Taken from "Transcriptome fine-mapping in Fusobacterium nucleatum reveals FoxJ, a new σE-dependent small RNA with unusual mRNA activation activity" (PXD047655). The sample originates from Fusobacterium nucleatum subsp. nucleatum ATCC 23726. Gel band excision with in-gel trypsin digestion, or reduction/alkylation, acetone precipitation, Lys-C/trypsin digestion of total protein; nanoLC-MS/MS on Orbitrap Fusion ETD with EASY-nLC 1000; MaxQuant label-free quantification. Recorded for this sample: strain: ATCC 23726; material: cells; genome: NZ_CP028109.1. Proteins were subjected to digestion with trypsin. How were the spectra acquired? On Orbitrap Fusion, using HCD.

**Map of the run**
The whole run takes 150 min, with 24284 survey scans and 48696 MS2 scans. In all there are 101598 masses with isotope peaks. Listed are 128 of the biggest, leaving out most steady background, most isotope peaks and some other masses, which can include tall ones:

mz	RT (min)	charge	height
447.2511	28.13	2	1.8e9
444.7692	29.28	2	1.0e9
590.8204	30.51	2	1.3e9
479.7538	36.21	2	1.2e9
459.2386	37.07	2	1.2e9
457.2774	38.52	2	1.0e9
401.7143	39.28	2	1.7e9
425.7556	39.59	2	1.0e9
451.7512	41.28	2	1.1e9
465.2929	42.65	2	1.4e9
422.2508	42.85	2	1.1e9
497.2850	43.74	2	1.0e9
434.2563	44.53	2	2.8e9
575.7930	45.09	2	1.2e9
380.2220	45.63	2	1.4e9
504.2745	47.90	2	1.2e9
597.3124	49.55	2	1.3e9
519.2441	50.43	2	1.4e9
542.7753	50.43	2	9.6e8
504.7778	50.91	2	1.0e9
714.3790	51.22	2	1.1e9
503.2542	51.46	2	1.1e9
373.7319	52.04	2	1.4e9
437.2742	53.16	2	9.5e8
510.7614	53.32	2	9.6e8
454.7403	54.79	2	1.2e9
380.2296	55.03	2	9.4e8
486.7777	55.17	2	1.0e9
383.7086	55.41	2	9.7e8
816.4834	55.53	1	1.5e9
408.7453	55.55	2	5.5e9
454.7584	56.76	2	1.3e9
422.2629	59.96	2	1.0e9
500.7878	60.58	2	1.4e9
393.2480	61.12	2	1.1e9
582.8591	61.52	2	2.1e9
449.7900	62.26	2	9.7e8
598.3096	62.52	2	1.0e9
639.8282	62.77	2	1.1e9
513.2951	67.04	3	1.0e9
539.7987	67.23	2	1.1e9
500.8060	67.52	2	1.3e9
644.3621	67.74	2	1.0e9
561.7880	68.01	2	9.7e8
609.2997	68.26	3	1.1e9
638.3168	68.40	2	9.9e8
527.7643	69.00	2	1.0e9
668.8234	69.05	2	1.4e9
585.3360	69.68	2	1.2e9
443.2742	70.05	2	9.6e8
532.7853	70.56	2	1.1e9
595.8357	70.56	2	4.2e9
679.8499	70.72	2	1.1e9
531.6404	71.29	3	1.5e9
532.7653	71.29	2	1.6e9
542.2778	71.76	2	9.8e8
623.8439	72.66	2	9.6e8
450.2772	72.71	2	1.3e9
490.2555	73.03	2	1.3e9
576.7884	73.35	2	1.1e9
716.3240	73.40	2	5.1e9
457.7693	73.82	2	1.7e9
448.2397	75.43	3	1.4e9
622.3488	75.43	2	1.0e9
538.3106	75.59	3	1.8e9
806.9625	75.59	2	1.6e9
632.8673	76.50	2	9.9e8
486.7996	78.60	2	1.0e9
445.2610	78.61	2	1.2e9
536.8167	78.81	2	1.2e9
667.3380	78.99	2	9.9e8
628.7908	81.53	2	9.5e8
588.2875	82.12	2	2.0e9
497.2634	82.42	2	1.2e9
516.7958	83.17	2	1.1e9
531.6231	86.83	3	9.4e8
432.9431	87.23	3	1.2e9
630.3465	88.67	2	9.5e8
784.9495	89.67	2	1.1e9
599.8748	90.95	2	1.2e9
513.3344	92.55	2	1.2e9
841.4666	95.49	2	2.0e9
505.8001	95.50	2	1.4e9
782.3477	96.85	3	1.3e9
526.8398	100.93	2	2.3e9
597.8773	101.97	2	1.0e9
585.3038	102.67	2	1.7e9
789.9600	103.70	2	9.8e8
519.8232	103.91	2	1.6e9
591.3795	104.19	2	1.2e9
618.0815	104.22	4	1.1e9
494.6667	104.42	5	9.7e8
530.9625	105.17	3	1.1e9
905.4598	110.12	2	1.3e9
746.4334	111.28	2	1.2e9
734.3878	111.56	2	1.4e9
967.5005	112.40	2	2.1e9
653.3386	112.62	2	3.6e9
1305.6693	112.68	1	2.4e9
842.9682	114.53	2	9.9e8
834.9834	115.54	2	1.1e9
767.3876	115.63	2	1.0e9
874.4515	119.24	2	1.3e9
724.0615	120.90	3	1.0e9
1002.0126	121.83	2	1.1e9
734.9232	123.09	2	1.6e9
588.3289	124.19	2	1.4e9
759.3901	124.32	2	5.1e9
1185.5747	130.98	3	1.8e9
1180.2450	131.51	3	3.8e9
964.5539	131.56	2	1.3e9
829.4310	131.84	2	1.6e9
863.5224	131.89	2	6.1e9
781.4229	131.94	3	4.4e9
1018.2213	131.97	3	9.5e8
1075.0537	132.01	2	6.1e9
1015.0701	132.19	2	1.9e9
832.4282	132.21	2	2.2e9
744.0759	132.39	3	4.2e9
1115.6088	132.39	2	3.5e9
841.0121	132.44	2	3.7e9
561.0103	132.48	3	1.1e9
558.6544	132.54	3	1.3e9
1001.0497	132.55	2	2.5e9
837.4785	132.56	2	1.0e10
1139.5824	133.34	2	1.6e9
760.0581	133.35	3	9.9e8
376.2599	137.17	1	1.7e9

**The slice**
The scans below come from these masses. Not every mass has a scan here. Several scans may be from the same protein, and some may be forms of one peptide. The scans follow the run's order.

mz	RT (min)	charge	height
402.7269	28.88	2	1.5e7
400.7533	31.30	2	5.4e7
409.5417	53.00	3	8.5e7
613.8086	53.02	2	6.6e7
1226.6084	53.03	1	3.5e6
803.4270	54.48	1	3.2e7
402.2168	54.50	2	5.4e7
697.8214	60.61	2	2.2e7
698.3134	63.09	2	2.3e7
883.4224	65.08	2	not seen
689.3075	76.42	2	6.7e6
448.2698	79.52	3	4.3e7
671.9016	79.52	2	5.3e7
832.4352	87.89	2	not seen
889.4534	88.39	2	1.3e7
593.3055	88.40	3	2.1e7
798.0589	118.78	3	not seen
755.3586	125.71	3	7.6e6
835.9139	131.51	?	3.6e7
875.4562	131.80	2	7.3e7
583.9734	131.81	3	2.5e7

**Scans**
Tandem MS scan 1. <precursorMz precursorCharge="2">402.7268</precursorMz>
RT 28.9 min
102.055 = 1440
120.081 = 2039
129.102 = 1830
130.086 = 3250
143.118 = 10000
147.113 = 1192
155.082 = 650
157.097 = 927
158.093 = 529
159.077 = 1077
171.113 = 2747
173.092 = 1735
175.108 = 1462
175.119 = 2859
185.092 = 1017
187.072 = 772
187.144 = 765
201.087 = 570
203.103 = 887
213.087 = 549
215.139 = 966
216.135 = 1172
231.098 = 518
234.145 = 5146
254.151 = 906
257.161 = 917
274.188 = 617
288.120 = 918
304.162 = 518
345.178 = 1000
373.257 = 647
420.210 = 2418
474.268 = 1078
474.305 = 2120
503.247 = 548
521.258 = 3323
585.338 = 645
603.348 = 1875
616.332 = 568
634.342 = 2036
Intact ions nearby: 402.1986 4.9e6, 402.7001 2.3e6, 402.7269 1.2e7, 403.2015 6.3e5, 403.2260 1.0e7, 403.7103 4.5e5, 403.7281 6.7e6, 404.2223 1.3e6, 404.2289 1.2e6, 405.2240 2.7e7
Top hit: AVLTGESK (90%)
Ion assignments: 147.113 -> y1; 234.145 -> y2; 420.210 -> y4; 521.258 -> y5; 634.342 -> y6; 171.113 -> b2; 129.102 -> y1-18; 130.086 -> y1-17; 216.135 -> y2-18; 345.178 -> y3-18; 503.247 -> y5-18; 616.332 -> y6-18; 143.118 -> a2; 159.077 -> int. TG; 187.072 -> int. GE; 187.144 -> int. LT-28; 215.139 -> int. LT; 288.120 -> int. TGE; 102.055 -> E immonium

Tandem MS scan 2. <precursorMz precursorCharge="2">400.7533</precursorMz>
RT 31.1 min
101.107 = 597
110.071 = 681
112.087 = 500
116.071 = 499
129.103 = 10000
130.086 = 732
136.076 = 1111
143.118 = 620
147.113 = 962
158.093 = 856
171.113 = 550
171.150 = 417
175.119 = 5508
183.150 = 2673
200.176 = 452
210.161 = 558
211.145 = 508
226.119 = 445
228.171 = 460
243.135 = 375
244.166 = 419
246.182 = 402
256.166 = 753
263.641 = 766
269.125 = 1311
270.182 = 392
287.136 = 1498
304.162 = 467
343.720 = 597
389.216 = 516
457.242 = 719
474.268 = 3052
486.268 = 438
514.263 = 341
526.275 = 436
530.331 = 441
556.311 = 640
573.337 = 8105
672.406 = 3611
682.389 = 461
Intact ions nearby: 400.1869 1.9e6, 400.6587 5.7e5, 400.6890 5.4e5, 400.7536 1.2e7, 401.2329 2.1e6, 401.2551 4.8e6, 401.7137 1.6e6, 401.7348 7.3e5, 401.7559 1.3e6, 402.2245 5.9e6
Top hit: KVVGIER (99%)
Ion assignments: 175.119 -> y1; 304.162 -> y2; 474.268 -> y4; 573.337 -> y5; 672.406 -> y6; 228.171 -> b2; 158.093 -> y1-17; 287.136 -> y2-17; 457.242 -> y4-17; 556.311 -> y5-17; 210.161 -> b2-18; 211.145 -> b2-17; 101.107 -> a1; 200.176 -> a2; 143.118 -> int. GI-28; 171.113 -> int. GI; 243.135 -> int. IE; 256.166 -> int. VVG; 270.182 -> int. VGI; 112.087 -> R-17 immonium

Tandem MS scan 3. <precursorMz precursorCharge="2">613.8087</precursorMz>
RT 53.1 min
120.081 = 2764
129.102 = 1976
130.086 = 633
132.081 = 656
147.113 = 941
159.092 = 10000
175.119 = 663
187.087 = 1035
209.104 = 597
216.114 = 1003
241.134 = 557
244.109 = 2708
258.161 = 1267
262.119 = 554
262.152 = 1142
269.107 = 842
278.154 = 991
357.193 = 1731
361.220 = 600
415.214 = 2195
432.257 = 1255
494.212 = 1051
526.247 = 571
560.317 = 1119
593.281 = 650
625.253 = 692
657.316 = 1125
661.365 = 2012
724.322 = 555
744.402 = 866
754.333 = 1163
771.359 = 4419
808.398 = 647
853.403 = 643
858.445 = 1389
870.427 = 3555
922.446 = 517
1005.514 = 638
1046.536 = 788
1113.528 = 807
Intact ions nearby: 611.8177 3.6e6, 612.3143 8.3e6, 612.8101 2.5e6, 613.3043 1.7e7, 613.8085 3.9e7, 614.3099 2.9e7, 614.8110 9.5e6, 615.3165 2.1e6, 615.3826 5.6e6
Top hit: LGWVNNQHMK (99%)
Ion assignments: 147.113 -> y1; 278.154 -> y2; 415.214 -> y3; 657.316 -> y5; 771.359 -> y6; 870.427 -> y7; 1113.528 -> y9; 357.193 -> b3; 129.102 -> y1-18; 130.086 -> y1-17; 526.247 -> y4-17; 754.333 -> y6-17; 853.403 -> y7-17; 216.114 -> int. GW-28; 244.109 -> int. GW; 269.107 -> int. HM; 494.212 -> int. NNQH; 159.092 -> W immonium
Probably mixed in: GVFNM[Oxidation]TQAVSR, 2+, precursor 613.30. Ions: 175.119 -> y1; 262.152 -> y2; 361.220 -> y3; 432.257 -> y4; 560.317 -> y5; 661.365 -> y6; 808.398 -> y7; 922.446 -> y8

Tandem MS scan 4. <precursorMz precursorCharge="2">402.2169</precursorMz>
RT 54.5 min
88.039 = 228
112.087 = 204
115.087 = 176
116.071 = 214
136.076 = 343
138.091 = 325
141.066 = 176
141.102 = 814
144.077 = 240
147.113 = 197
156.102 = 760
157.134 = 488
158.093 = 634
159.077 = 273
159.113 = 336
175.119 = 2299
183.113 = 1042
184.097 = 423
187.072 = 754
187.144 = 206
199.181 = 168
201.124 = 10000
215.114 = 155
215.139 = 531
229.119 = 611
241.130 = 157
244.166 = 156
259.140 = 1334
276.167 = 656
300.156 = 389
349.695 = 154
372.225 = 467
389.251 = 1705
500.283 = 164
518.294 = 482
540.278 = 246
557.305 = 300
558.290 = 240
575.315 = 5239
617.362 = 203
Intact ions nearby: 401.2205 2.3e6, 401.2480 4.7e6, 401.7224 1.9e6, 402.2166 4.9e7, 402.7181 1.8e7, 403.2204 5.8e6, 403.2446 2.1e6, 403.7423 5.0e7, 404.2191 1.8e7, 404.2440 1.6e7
Top hit: DLGELTR (99%)
Ion assignments: 175.119 -> y1; 276.167 -> y2; 389.251 -> y3; 518.294 -> y4; 575.315 -> y5; 229.119 -> b2; 158.093 -> y1-17; 259.140 -> y2-17; 372.225 -> y3-17; 500.283 -> y4-18; 557.305 -> y5-18; 558.290 -> y5-17; 88.039 -> a1; 201.124 -> a2; 159.077 -> int. GE-28; 187.072 -> int. GE; 187.144 -> int. LT-28; 215.139 -> int. LT; 300.156 -> int. LGE; 112.087 -> R-17 immonium

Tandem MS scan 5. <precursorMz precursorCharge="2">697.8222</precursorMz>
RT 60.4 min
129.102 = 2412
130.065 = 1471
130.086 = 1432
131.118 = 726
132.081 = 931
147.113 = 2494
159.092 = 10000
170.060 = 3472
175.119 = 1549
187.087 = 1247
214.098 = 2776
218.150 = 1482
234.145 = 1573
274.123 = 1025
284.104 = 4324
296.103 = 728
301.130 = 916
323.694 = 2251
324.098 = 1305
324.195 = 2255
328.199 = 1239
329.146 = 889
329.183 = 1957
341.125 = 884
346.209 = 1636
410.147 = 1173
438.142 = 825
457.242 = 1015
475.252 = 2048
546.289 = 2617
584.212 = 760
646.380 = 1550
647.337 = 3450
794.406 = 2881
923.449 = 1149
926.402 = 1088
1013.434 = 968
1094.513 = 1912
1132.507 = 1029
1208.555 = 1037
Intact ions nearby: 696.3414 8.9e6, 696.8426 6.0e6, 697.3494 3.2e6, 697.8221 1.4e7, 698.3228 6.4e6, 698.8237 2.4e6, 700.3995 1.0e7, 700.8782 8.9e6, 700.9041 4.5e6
Top hit: WNGNEFTAEQAK (99%)
Ion assignments: 147.113 -> y1; 218.150 -> y2; 346.209 -> y3; 475.252 -> y4; 546.289 -> y5; 647.337 -> y6; 794.406 -> y7; 923.449 -> y8; 1094.513 -> y10; 1208.555 -> y11; 301.130 -> b2; 129.102 -> y1-18; 130.086 -> y1-17; 328.199 -> y3-18; 329.183 -> y3-17; 457.242 -> y4-18; 284.104 -> b2-17; 341.125 -> b3-17; 584.212 -> b5-17; 329.146 -> int. AEQ; 159.092 -> W immonium

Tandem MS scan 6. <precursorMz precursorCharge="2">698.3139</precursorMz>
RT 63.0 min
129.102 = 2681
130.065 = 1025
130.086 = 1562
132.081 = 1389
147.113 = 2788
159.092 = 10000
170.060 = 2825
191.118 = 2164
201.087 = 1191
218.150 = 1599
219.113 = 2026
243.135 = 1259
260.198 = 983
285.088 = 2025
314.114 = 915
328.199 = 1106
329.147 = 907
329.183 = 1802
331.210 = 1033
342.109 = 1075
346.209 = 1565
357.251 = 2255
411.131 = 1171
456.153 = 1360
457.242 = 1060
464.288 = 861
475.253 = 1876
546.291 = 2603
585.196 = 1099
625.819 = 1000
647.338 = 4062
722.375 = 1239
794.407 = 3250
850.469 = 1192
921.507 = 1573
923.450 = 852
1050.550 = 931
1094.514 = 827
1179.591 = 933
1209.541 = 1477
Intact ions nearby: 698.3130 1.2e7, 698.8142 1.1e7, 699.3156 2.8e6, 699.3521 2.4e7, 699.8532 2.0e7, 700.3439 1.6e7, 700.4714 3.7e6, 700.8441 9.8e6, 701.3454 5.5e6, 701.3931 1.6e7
Against scan 5, this peptide measures about 0.98 Da heavier. Recurring here: that scan's y2, y3, y4, y5, y6, y7, y8 and y10. Shifted by that mass: that scan's y11 to 1209.541.
Top hit: WN[Deamidated]GNEFTAEQAK (99%)
Ion assignments: 147.113 -> y1; 218.150 -> y2; 346.209 -> y3; 475.253 -> y4; 546.291 -> y5; 647.338 -> y6; 794.407 -> y7; 923.450 -> y8; 1094.514 -> y10; 1209.541 -> y11; 129.102 -> y1-18; 130.086 -> y1-17; 328.199 -> y3-18; 329.183 -> y3-17; 457.242 -> y4-18; 285.088 -> b2-17; 342.109 -> b3-17; 456.153 -> b4-17; 585.196 -> b5-17; 201.087 -> int. AE; 329.147 -> int. AEQ; 159.092 -> W immonium

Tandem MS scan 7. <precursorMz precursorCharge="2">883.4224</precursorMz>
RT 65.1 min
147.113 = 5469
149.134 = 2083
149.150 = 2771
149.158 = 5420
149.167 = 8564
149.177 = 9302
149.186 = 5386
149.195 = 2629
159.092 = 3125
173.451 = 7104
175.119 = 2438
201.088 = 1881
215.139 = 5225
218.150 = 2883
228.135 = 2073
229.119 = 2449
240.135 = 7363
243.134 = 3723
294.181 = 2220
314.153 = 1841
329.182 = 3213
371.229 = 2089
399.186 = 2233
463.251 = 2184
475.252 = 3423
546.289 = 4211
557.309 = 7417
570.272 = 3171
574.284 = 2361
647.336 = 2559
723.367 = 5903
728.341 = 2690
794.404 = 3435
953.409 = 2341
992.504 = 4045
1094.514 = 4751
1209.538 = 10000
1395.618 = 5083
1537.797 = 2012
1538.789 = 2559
Relative to scan 6, the neutral mass is about 370.22 Da heavier. Shared peaks include that scan's y1, y2, y4, y5, y6, y7, y10 and y11.
Top hit: LEKWN[Deamidated]GNEFTAEQAK (98%)
Ion assignments: 147.113 -> y1; 218.150 -> y2; 475.252 -> y4; 546.289 -> y5; 647.336 -> y6; 794.404 -> y7; 1094.514 -> y10; 1209.538 -> y11; 1395.618 -> y12; 243.134 -> b2; 371.229 -> b3; 557.309 -> b4; 329.182 -> y3-17; 215.139 -> a2; 201.088 -> int. AE; 159.092 -> W immonium

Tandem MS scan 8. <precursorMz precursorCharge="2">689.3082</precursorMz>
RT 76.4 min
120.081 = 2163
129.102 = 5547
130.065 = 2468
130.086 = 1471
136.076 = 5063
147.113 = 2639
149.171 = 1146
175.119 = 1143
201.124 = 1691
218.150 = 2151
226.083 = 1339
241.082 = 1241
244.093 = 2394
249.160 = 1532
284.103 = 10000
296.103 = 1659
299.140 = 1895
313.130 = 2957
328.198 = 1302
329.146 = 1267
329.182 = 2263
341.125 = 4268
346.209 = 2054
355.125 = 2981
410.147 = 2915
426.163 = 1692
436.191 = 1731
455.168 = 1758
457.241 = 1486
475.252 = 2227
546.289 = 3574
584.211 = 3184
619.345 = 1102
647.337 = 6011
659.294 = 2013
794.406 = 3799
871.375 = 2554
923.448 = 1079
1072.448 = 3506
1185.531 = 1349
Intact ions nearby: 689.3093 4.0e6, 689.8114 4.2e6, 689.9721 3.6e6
Compared with scan 5, this peptide measures about 17.03 Da lighter. The peaks in common include that scan's y1, y2, y3, y4, y5, y6, y7 and y8.
Top hit: WNGN[Ammonia-loss]EFTAEQAK (60%) / WN[Ammonia-loss]GNEFTAEQAK (10%) / other (30%)
These differ only in where the modification sits.
Ion assignments under the best match: 147.113 -> y1; 218.150 -> y2; 346.209 -> y3; 475.252 -> y4; 546.289 -> y5; 647.337 -> y6; 794.406 -> y7; 923.448 -> y8; 455.168 -> b4; 584.211 -> b5; 129.102 -> y1-18; 130.086 -> y1-17; 201.124 -> y2-17; 328.198 -> y3-18; 329.182 -> y3-17; 457.241 -> y4-18; 284.103 -> b2-17; 341.125 -> b3-17; 329.146 -> int. AEQ; 120.081 -> F immonium

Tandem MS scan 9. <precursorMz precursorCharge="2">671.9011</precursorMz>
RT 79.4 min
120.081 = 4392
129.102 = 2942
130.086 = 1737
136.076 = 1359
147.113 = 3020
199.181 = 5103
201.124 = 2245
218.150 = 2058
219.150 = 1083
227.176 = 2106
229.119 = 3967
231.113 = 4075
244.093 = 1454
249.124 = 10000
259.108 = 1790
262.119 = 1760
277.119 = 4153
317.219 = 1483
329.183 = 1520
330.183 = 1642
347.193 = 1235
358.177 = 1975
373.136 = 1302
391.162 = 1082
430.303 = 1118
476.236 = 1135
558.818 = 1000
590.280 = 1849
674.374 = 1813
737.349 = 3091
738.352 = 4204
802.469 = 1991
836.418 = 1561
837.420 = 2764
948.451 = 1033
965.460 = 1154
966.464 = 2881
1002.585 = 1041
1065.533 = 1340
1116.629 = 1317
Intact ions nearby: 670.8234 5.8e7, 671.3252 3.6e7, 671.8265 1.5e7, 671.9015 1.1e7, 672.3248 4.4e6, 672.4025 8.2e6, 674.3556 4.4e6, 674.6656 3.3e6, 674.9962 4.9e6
Top hit: LLNSLKDEIGLK (99%)
Ion assignments: 147.113 -> y1; 317.219 -> y3; 430.303 -> y4; 674.374 -> y6; 802.469 -> y7; 1002.585 -> y9; 1116.629 -> y10; 558.818 -> y10(2+); 227.176 -> b2; 129.102 -> y1-18; 130.086 -> y1-17; 199.181 -> a2
Probably mixed in: EFVEVFNEEAK, 2+, precursor 670.82. Ions: 218.150 -> y2; 277.119 -> b2; 347.193 -> y3; 476.236 -> y4; 590.280 -> y5; 737.349 -> y6; 836.418 -> y7; 965.460 -> y8

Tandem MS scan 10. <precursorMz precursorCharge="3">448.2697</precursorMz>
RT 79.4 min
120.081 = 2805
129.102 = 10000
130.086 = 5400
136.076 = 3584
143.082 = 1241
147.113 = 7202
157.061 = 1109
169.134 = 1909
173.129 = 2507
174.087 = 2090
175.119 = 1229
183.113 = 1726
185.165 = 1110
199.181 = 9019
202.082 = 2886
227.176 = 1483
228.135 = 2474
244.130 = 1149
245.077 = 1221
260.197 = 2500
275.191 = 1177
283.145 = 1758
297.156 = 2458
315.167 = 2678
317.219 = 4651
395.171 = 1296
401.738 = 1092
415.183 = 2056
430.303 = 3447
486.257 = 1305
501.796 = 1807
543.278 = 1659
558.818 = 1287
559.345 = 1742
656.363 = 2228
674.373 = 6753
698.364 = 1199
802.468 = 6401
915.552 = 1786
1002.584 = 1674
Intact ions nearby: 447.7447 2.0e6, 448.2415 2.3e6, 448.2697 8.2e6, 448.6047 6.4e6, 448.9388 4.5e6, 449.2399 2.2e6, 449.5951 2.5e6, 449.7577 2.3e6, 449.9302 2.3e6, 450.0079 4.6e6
The same neutral mass as scan 9, in a different charge state and at about the same time. Shared peaks include that scan's b2, y1, y3, y4, y6, y7, y9 and y10(2+).
Top hit: LLNSLKDEIGLK (99%)
Ion assignments: 147.113 -> y1; 260.197 -> y2; 317.219 -> y3; 430.303 -> y4; 559.345 -> y5; 674.373 -> y6; 802.468 -> y7; 401.738 -> y7(2+); 915.552 -> y8; 1002.584 -> y9; 501.796 -> y9(2+); 558.818 -> y10(2+); 227.176 -> b2; 129.102 -> y1-18; 130.086 -> y1-17; 656.363 -> y6-18; 199.181 -> a2; 174.087 -> int. NS-28; 202.082 -> int. NS; 228.135 -> int. LN; 244.130 -> int. KD; 245.077 -> int. DE; 297.156 -> int. LNS-18; 315.167 -> int. LNS; 415.183 -> int. DEIG; 486.257 -> int. LKDE

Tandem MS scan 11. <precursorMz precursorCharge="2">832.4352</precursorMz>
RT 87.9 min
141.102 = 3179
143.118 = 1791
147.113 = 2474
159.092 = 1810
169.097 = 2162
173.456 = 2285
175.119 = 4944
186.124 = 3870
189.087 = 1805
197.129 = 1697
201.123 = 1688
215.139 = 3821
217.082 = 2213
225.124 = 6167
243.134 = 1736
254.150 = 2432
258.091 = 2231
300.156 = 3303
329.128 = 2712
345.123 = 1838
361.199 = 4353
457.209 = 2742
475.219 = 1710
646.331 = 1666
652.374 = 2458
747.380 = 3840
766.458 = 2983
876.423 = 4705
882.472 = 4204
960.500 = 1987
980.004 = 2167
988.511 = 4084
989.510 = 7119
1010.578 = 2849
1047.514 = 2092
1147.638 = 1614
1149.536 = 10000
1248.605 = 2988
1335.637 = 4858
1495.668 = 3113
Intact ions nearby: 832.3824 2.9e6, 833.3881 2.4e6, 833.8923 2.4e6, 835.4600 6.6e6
Top hit: KDFDVVAINDLTDAK (45%) / other (55%)
Ion assignments: 147.113 -> y1; 960.500 -> y9; 201.123 -> y2-17

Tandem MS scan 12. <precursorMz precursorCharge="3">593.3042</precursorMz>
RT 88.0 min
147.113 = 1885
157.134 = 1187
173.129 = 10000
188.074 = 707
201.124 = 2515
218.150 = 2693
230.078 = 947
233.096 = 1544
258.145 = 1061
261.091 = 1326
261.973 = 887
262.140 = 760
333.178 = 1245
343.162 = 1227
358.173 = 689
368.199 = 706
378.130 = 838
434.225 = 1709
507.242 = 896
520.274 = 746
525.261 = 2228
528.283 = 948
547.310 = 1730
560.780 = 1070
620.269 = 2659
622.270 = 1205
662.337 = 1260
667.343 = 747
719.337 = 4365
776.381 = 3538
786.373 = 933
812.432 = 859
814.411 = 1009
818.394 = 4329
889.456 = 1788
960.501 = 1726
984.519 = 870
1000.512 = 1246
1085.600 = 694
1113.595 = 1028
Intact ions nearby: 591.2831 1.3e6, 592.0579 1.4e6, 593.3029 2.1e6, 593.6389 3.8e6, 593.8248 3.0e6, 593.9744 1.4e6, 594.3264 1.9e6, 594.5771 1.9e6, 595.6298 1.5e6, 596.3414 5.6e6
Top hit: NKDFDVVAINDLTDAK (99%)
Ion assignments: 147.113 -> y1; 218.150 -> y2; 333.178 -> y3; 434.225 -> y4; 547.310 -> y5; 662.337 -> y6; 776.381 -> y7; 960.501 -> y9; 358.173 -> b3; 620.269 -> b5; 719.337 -> b6; 201.124 -> y2-17; 984.519 -> b9-18; 889.456 -> parent(2+); 230.078 -> int. ND; 343.162 -> int. IND; 378.130 -> int. DFD

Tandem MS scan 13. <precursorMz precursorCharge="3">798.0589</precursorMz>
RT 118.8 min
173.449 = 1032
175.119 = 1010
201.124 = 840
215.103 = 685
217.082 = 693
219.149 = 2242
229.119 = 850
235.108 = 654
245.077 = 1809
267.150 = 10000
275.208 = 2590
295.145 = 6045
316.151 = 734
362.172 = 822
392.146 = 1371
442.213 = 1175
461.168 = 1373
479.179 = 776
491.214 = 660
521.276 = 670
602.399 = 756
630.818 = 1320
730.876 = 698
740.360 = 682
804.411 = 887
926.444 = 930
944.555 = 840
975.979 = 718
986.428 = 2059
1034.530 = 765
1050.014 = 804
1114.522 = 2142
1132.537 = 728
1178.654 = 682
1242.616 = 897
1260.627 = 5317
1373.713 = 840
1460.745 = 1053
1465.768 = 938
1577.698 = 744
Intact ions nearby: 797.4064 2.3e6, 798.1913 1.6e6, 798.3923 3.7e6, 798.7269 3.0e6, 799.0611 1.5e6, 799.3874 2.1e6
Top hit: FFFVDEFSLPELREDMDKK (99%)
Ion assignments: 275.208 -> y2; 521.276 -> y4; 1034.530 -> y8; 1260.627 -> y10; 630.818 -> y10(2+); 1373.713 -> y11; 1460.745 -> y12; 730.876 -> y12(2+); 804.411 -> y13(2+); 926.444 -> y15(2+); 975.979 -> y16(2+); 295.145 -> b2; 442.213 -> b3; 1132.537 -> b9; 1242.616 -> y10-18; 1114.522 -> b9-18; 267.150 -> a2; 201.124 -> int. SL; 215.103 -> int. VD; 217.082 -> int. DE-28; 235.108 -> int. FS; 245.077 -> int. DE; 362.172 -> int. FVD; 392.146 -> int. DEF; 479.179 -> int. DEFS; 491.214 -> int. FVDE; 740.360 -> int. PELRED

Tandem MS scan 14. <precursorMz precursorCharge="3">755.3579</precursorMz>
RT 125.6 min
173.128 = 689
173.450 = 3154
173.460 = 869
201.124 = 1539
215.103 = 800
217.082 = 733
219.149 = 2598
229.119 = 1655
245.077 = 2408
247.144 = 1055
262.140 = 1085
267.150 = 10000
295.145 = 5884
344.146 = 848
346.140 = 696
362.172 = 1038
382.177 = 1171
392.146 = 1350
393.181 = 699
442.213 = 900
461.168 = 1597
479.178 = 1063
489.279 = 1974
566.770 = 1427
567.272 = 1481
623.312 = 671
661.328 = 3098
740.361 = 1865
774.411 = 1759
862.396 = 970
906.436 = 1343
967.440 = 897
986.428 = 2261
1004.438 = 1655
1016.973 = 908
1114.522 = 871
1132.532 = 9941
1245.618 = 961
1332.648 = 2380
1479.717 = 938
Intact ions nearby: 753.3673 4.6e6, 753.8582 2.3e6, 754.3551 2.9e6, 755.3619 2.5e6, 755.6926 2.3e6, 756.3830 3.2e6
Against scan 13, this peptide measures about 128.10 Da lighter. Shared peaks include scan 13's b2, b3 and b9. Moved by the same mass, divided by the ion's charge: that scan's y4 to 393.181 (y3 here), y8 to 906.436 (y7 here), y10(2+) to 566.770 (y9(2+) here), y11 to 1245.618 (y10 here), y12 to 1332.648 (y11 here).
Top hit: FFFVDEFSLPELREDMDK (99%)
Ion assignments: 262.140 -> y2; 393.181 -> y3; 906.436 -> y7; 566.770 -> y9(2+); 1245.618 -> y10; 623.312 -> y10(2+); 1332.648 -> y11; 1479.717 -> y12; 740.361 -> y12(2+); 862.396 -> y14(2+); 295.145 -> b2; 442.213 -> b3; 1132.532 -> b9; 1114.522 -> b9-18; 267.150 -> a2; 173.128 -> int. SL-28; 201.124 -> int. SL; 215.103 -> int. VD; 217.082 -> int. DE-28; 219.149 -> int. FV-28; 245.077 -> int. DE; 247.144 -> int. FV; 344.146 -> int. VDE; 362.172 -> int. FVD; 392.146 -> int. DEF; 479.178 -> int. DEFS; 567.272 -> y9(2+) isotope

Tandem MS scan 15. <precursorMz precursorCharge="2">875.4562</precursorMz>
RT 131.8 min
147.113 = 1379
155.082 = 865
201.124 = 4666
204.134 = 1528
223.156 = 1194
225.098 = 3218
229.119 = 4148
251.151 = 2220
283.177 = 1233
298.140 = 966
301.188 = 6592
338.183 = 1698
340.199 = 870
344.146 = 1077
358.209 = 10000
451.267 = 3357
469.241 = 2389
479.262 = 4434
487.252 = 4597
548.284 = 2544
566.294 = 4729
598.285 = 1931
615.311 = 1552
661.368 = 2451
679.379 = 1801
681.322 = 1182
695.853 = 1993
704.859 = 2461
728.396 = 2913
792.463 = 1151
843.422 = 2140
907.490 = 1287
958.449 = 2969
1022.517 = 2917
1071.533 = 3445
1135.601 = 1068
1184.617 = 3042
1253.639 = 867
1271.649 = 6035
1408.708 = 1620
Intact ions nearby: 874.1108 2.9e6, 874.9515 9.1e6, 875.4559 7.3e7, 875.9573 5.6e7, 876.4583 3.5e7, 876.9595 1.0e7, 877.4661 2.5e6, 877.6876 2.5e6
Top hit: DLLHSLLDDLQEGPGK (99%)
Ion assignments: 147.113 -> y1; 204.134 -> y2; 301.188 -> y3; 358.209 -> y4; 487.252 -> y5; 615.311 -> y6; 728.396 -> y7; 843.422 -> y8; 958.449 -> y9; 1071.533 -> y10; 1184.617 -> y11; 1271.649 -> y12; 1408.708 -> y13; 704.859 -> y13(2+); 229.119 -> b2; 479.262 -> b4; 566.294 -> b5; 679.379 -> b6; 792.463 -> b7; 907.490 -> b8; 1022.517 -> b9; 1135.601 -> b10; 283.177 -> y3-18; 340.199 -> y4-18; 469.241 -> y5-18; 598.285 -> y6-17; 1253.639 -> y12-18; 695.853 -> y13-18(2+); 548.284 -> b5-18; 661.368 -> b6-18; 201.124 -> a2; 451.267 -> a4; 155.082 -> int. GP; 223.156 -> int. LH-28; 225.098 -> int. HS; 251.151 -> int. LH; 338.183 -> int. LHS; 344.146 -> int. LDD

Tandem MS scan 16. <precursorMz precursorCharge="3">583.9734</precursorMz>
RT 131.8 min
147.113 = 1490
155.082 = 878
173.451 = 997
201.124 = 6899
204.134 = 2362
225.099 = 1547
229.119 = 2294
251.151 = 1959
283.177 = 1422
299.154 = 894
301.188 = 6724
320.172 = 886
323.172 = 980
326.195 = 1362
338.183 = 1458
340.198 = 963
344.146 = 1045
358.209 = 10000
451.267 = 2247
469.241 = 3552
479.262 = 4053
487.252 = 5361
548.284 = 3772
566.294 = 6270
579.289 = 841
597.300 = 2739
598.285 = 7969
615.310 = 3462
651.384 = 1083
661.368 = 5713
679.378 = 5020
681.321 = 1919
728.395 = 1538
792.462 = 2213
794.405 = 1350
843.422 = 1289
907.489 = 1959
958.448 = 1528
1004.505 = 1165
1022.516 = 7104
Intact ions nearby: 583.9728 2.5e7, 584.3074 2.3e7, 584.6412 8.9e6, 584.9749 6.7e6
The same neutral mass as scan 15, in a different charge state and at about the same time. Shared peaks include that scan's y2, y3, y4, y5, y6, y7, y8 and y9.
Top hit: DLLHSLLDDLQEGPGK (99%)
Ion assignments: 147.113 -> y1; 204.134 -> y2; 301.188 -> y3; 358.209 -> y4; 487.252 -> y5; 615.310 -> y6; 728.395 -> y7; 843.422 -> y8; 958.448 -> y9; 229.119 -> b2; 479.262 -> b4; 566.294 -> b5; 679.378 -> b6; 792.462 -> b7; 907.489 -> b8; 1022.516 -> b9; 283.177 -> y3-18; 340.198 -> y4-18; 469.241 -> y5-18; 597.300 -> y6-18; 598.285 -> y6-17; 299.154 -> y6-18(2+); 548.284 -> b5-18; 661.368 -> b6-18; 1004.505 -> b9-18; 201.124 -> a2; 451.267 -> a4; 651.384 -> a6; 155.082 -> int. GP; 225.099 -> int. HS; 251.151 -> int. LH; 320.172 -> int. LHS-18; 338.183 -> int. LHS; 344.146 -> int. LDD

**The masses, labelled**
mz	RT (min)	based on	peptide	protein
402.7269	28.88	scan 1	AVLTGESK	gltX
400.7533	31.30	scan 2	KVVGIER	gltX
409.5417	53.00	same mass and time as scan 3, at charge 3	LGWVNNQHMK	gltX
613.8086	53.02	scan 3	LGWVNNQHMK	gltX
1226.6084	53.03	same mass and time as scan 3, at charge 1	LGWVNNQHMK	gltX
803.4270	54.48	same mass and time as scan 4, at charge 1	DLGELTR	gltX
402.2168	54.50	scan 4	DLGELTR	gltX
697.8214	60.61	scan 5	WNGNEFTAEQAK	gltX
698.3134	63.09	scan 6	WN[Deamidated]GNEFTAEQAK	gltX
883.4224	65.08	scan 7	LEKWN[Deamidated]GNEFTAEQAK	gltX
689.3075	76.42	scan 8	WNGN[Ammonia-loss]EFTAEQAK (uncertain)	gltX, if the peptide is right
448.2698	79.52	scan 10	LLNSLKDEIGLK	gltX
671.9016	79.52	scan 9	LLNSLKDEIGLK	gltX
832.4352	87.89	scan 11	KDFDVVAINDLTDAK (only a guess)	gap, if the peptide is right
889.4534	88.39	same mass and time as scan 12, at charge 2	NKDFDVVAINDLTDAK	gap
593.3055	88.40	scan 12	NKDFDVVAINDLTDAK	gap
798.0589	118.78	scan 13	FFFVDEFSLPELREDMDKK	gltX
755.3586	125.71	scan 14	FFFVDEFSLPELREDMDK	gltX
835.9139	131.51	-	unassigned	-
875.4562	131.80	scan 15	DLLHSLLDDLQEGPGK	gltX
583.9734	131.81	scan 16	DLLHSLLDDLQEGPGK	gltX

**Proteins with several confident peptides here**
- Scans 1, 2, 3, 4, 5, 6, 7, 9, 10, 13, 14, 15 and 16: 10 peptides of Glutamate--tRNA ligase (gltX, Q8RDZ8). These scans cover residues 323-332, 335-341, 368-374, 389-407, 415-426, 435-465 and 472-479 of its 510 residues. Scan 8 may belong here too.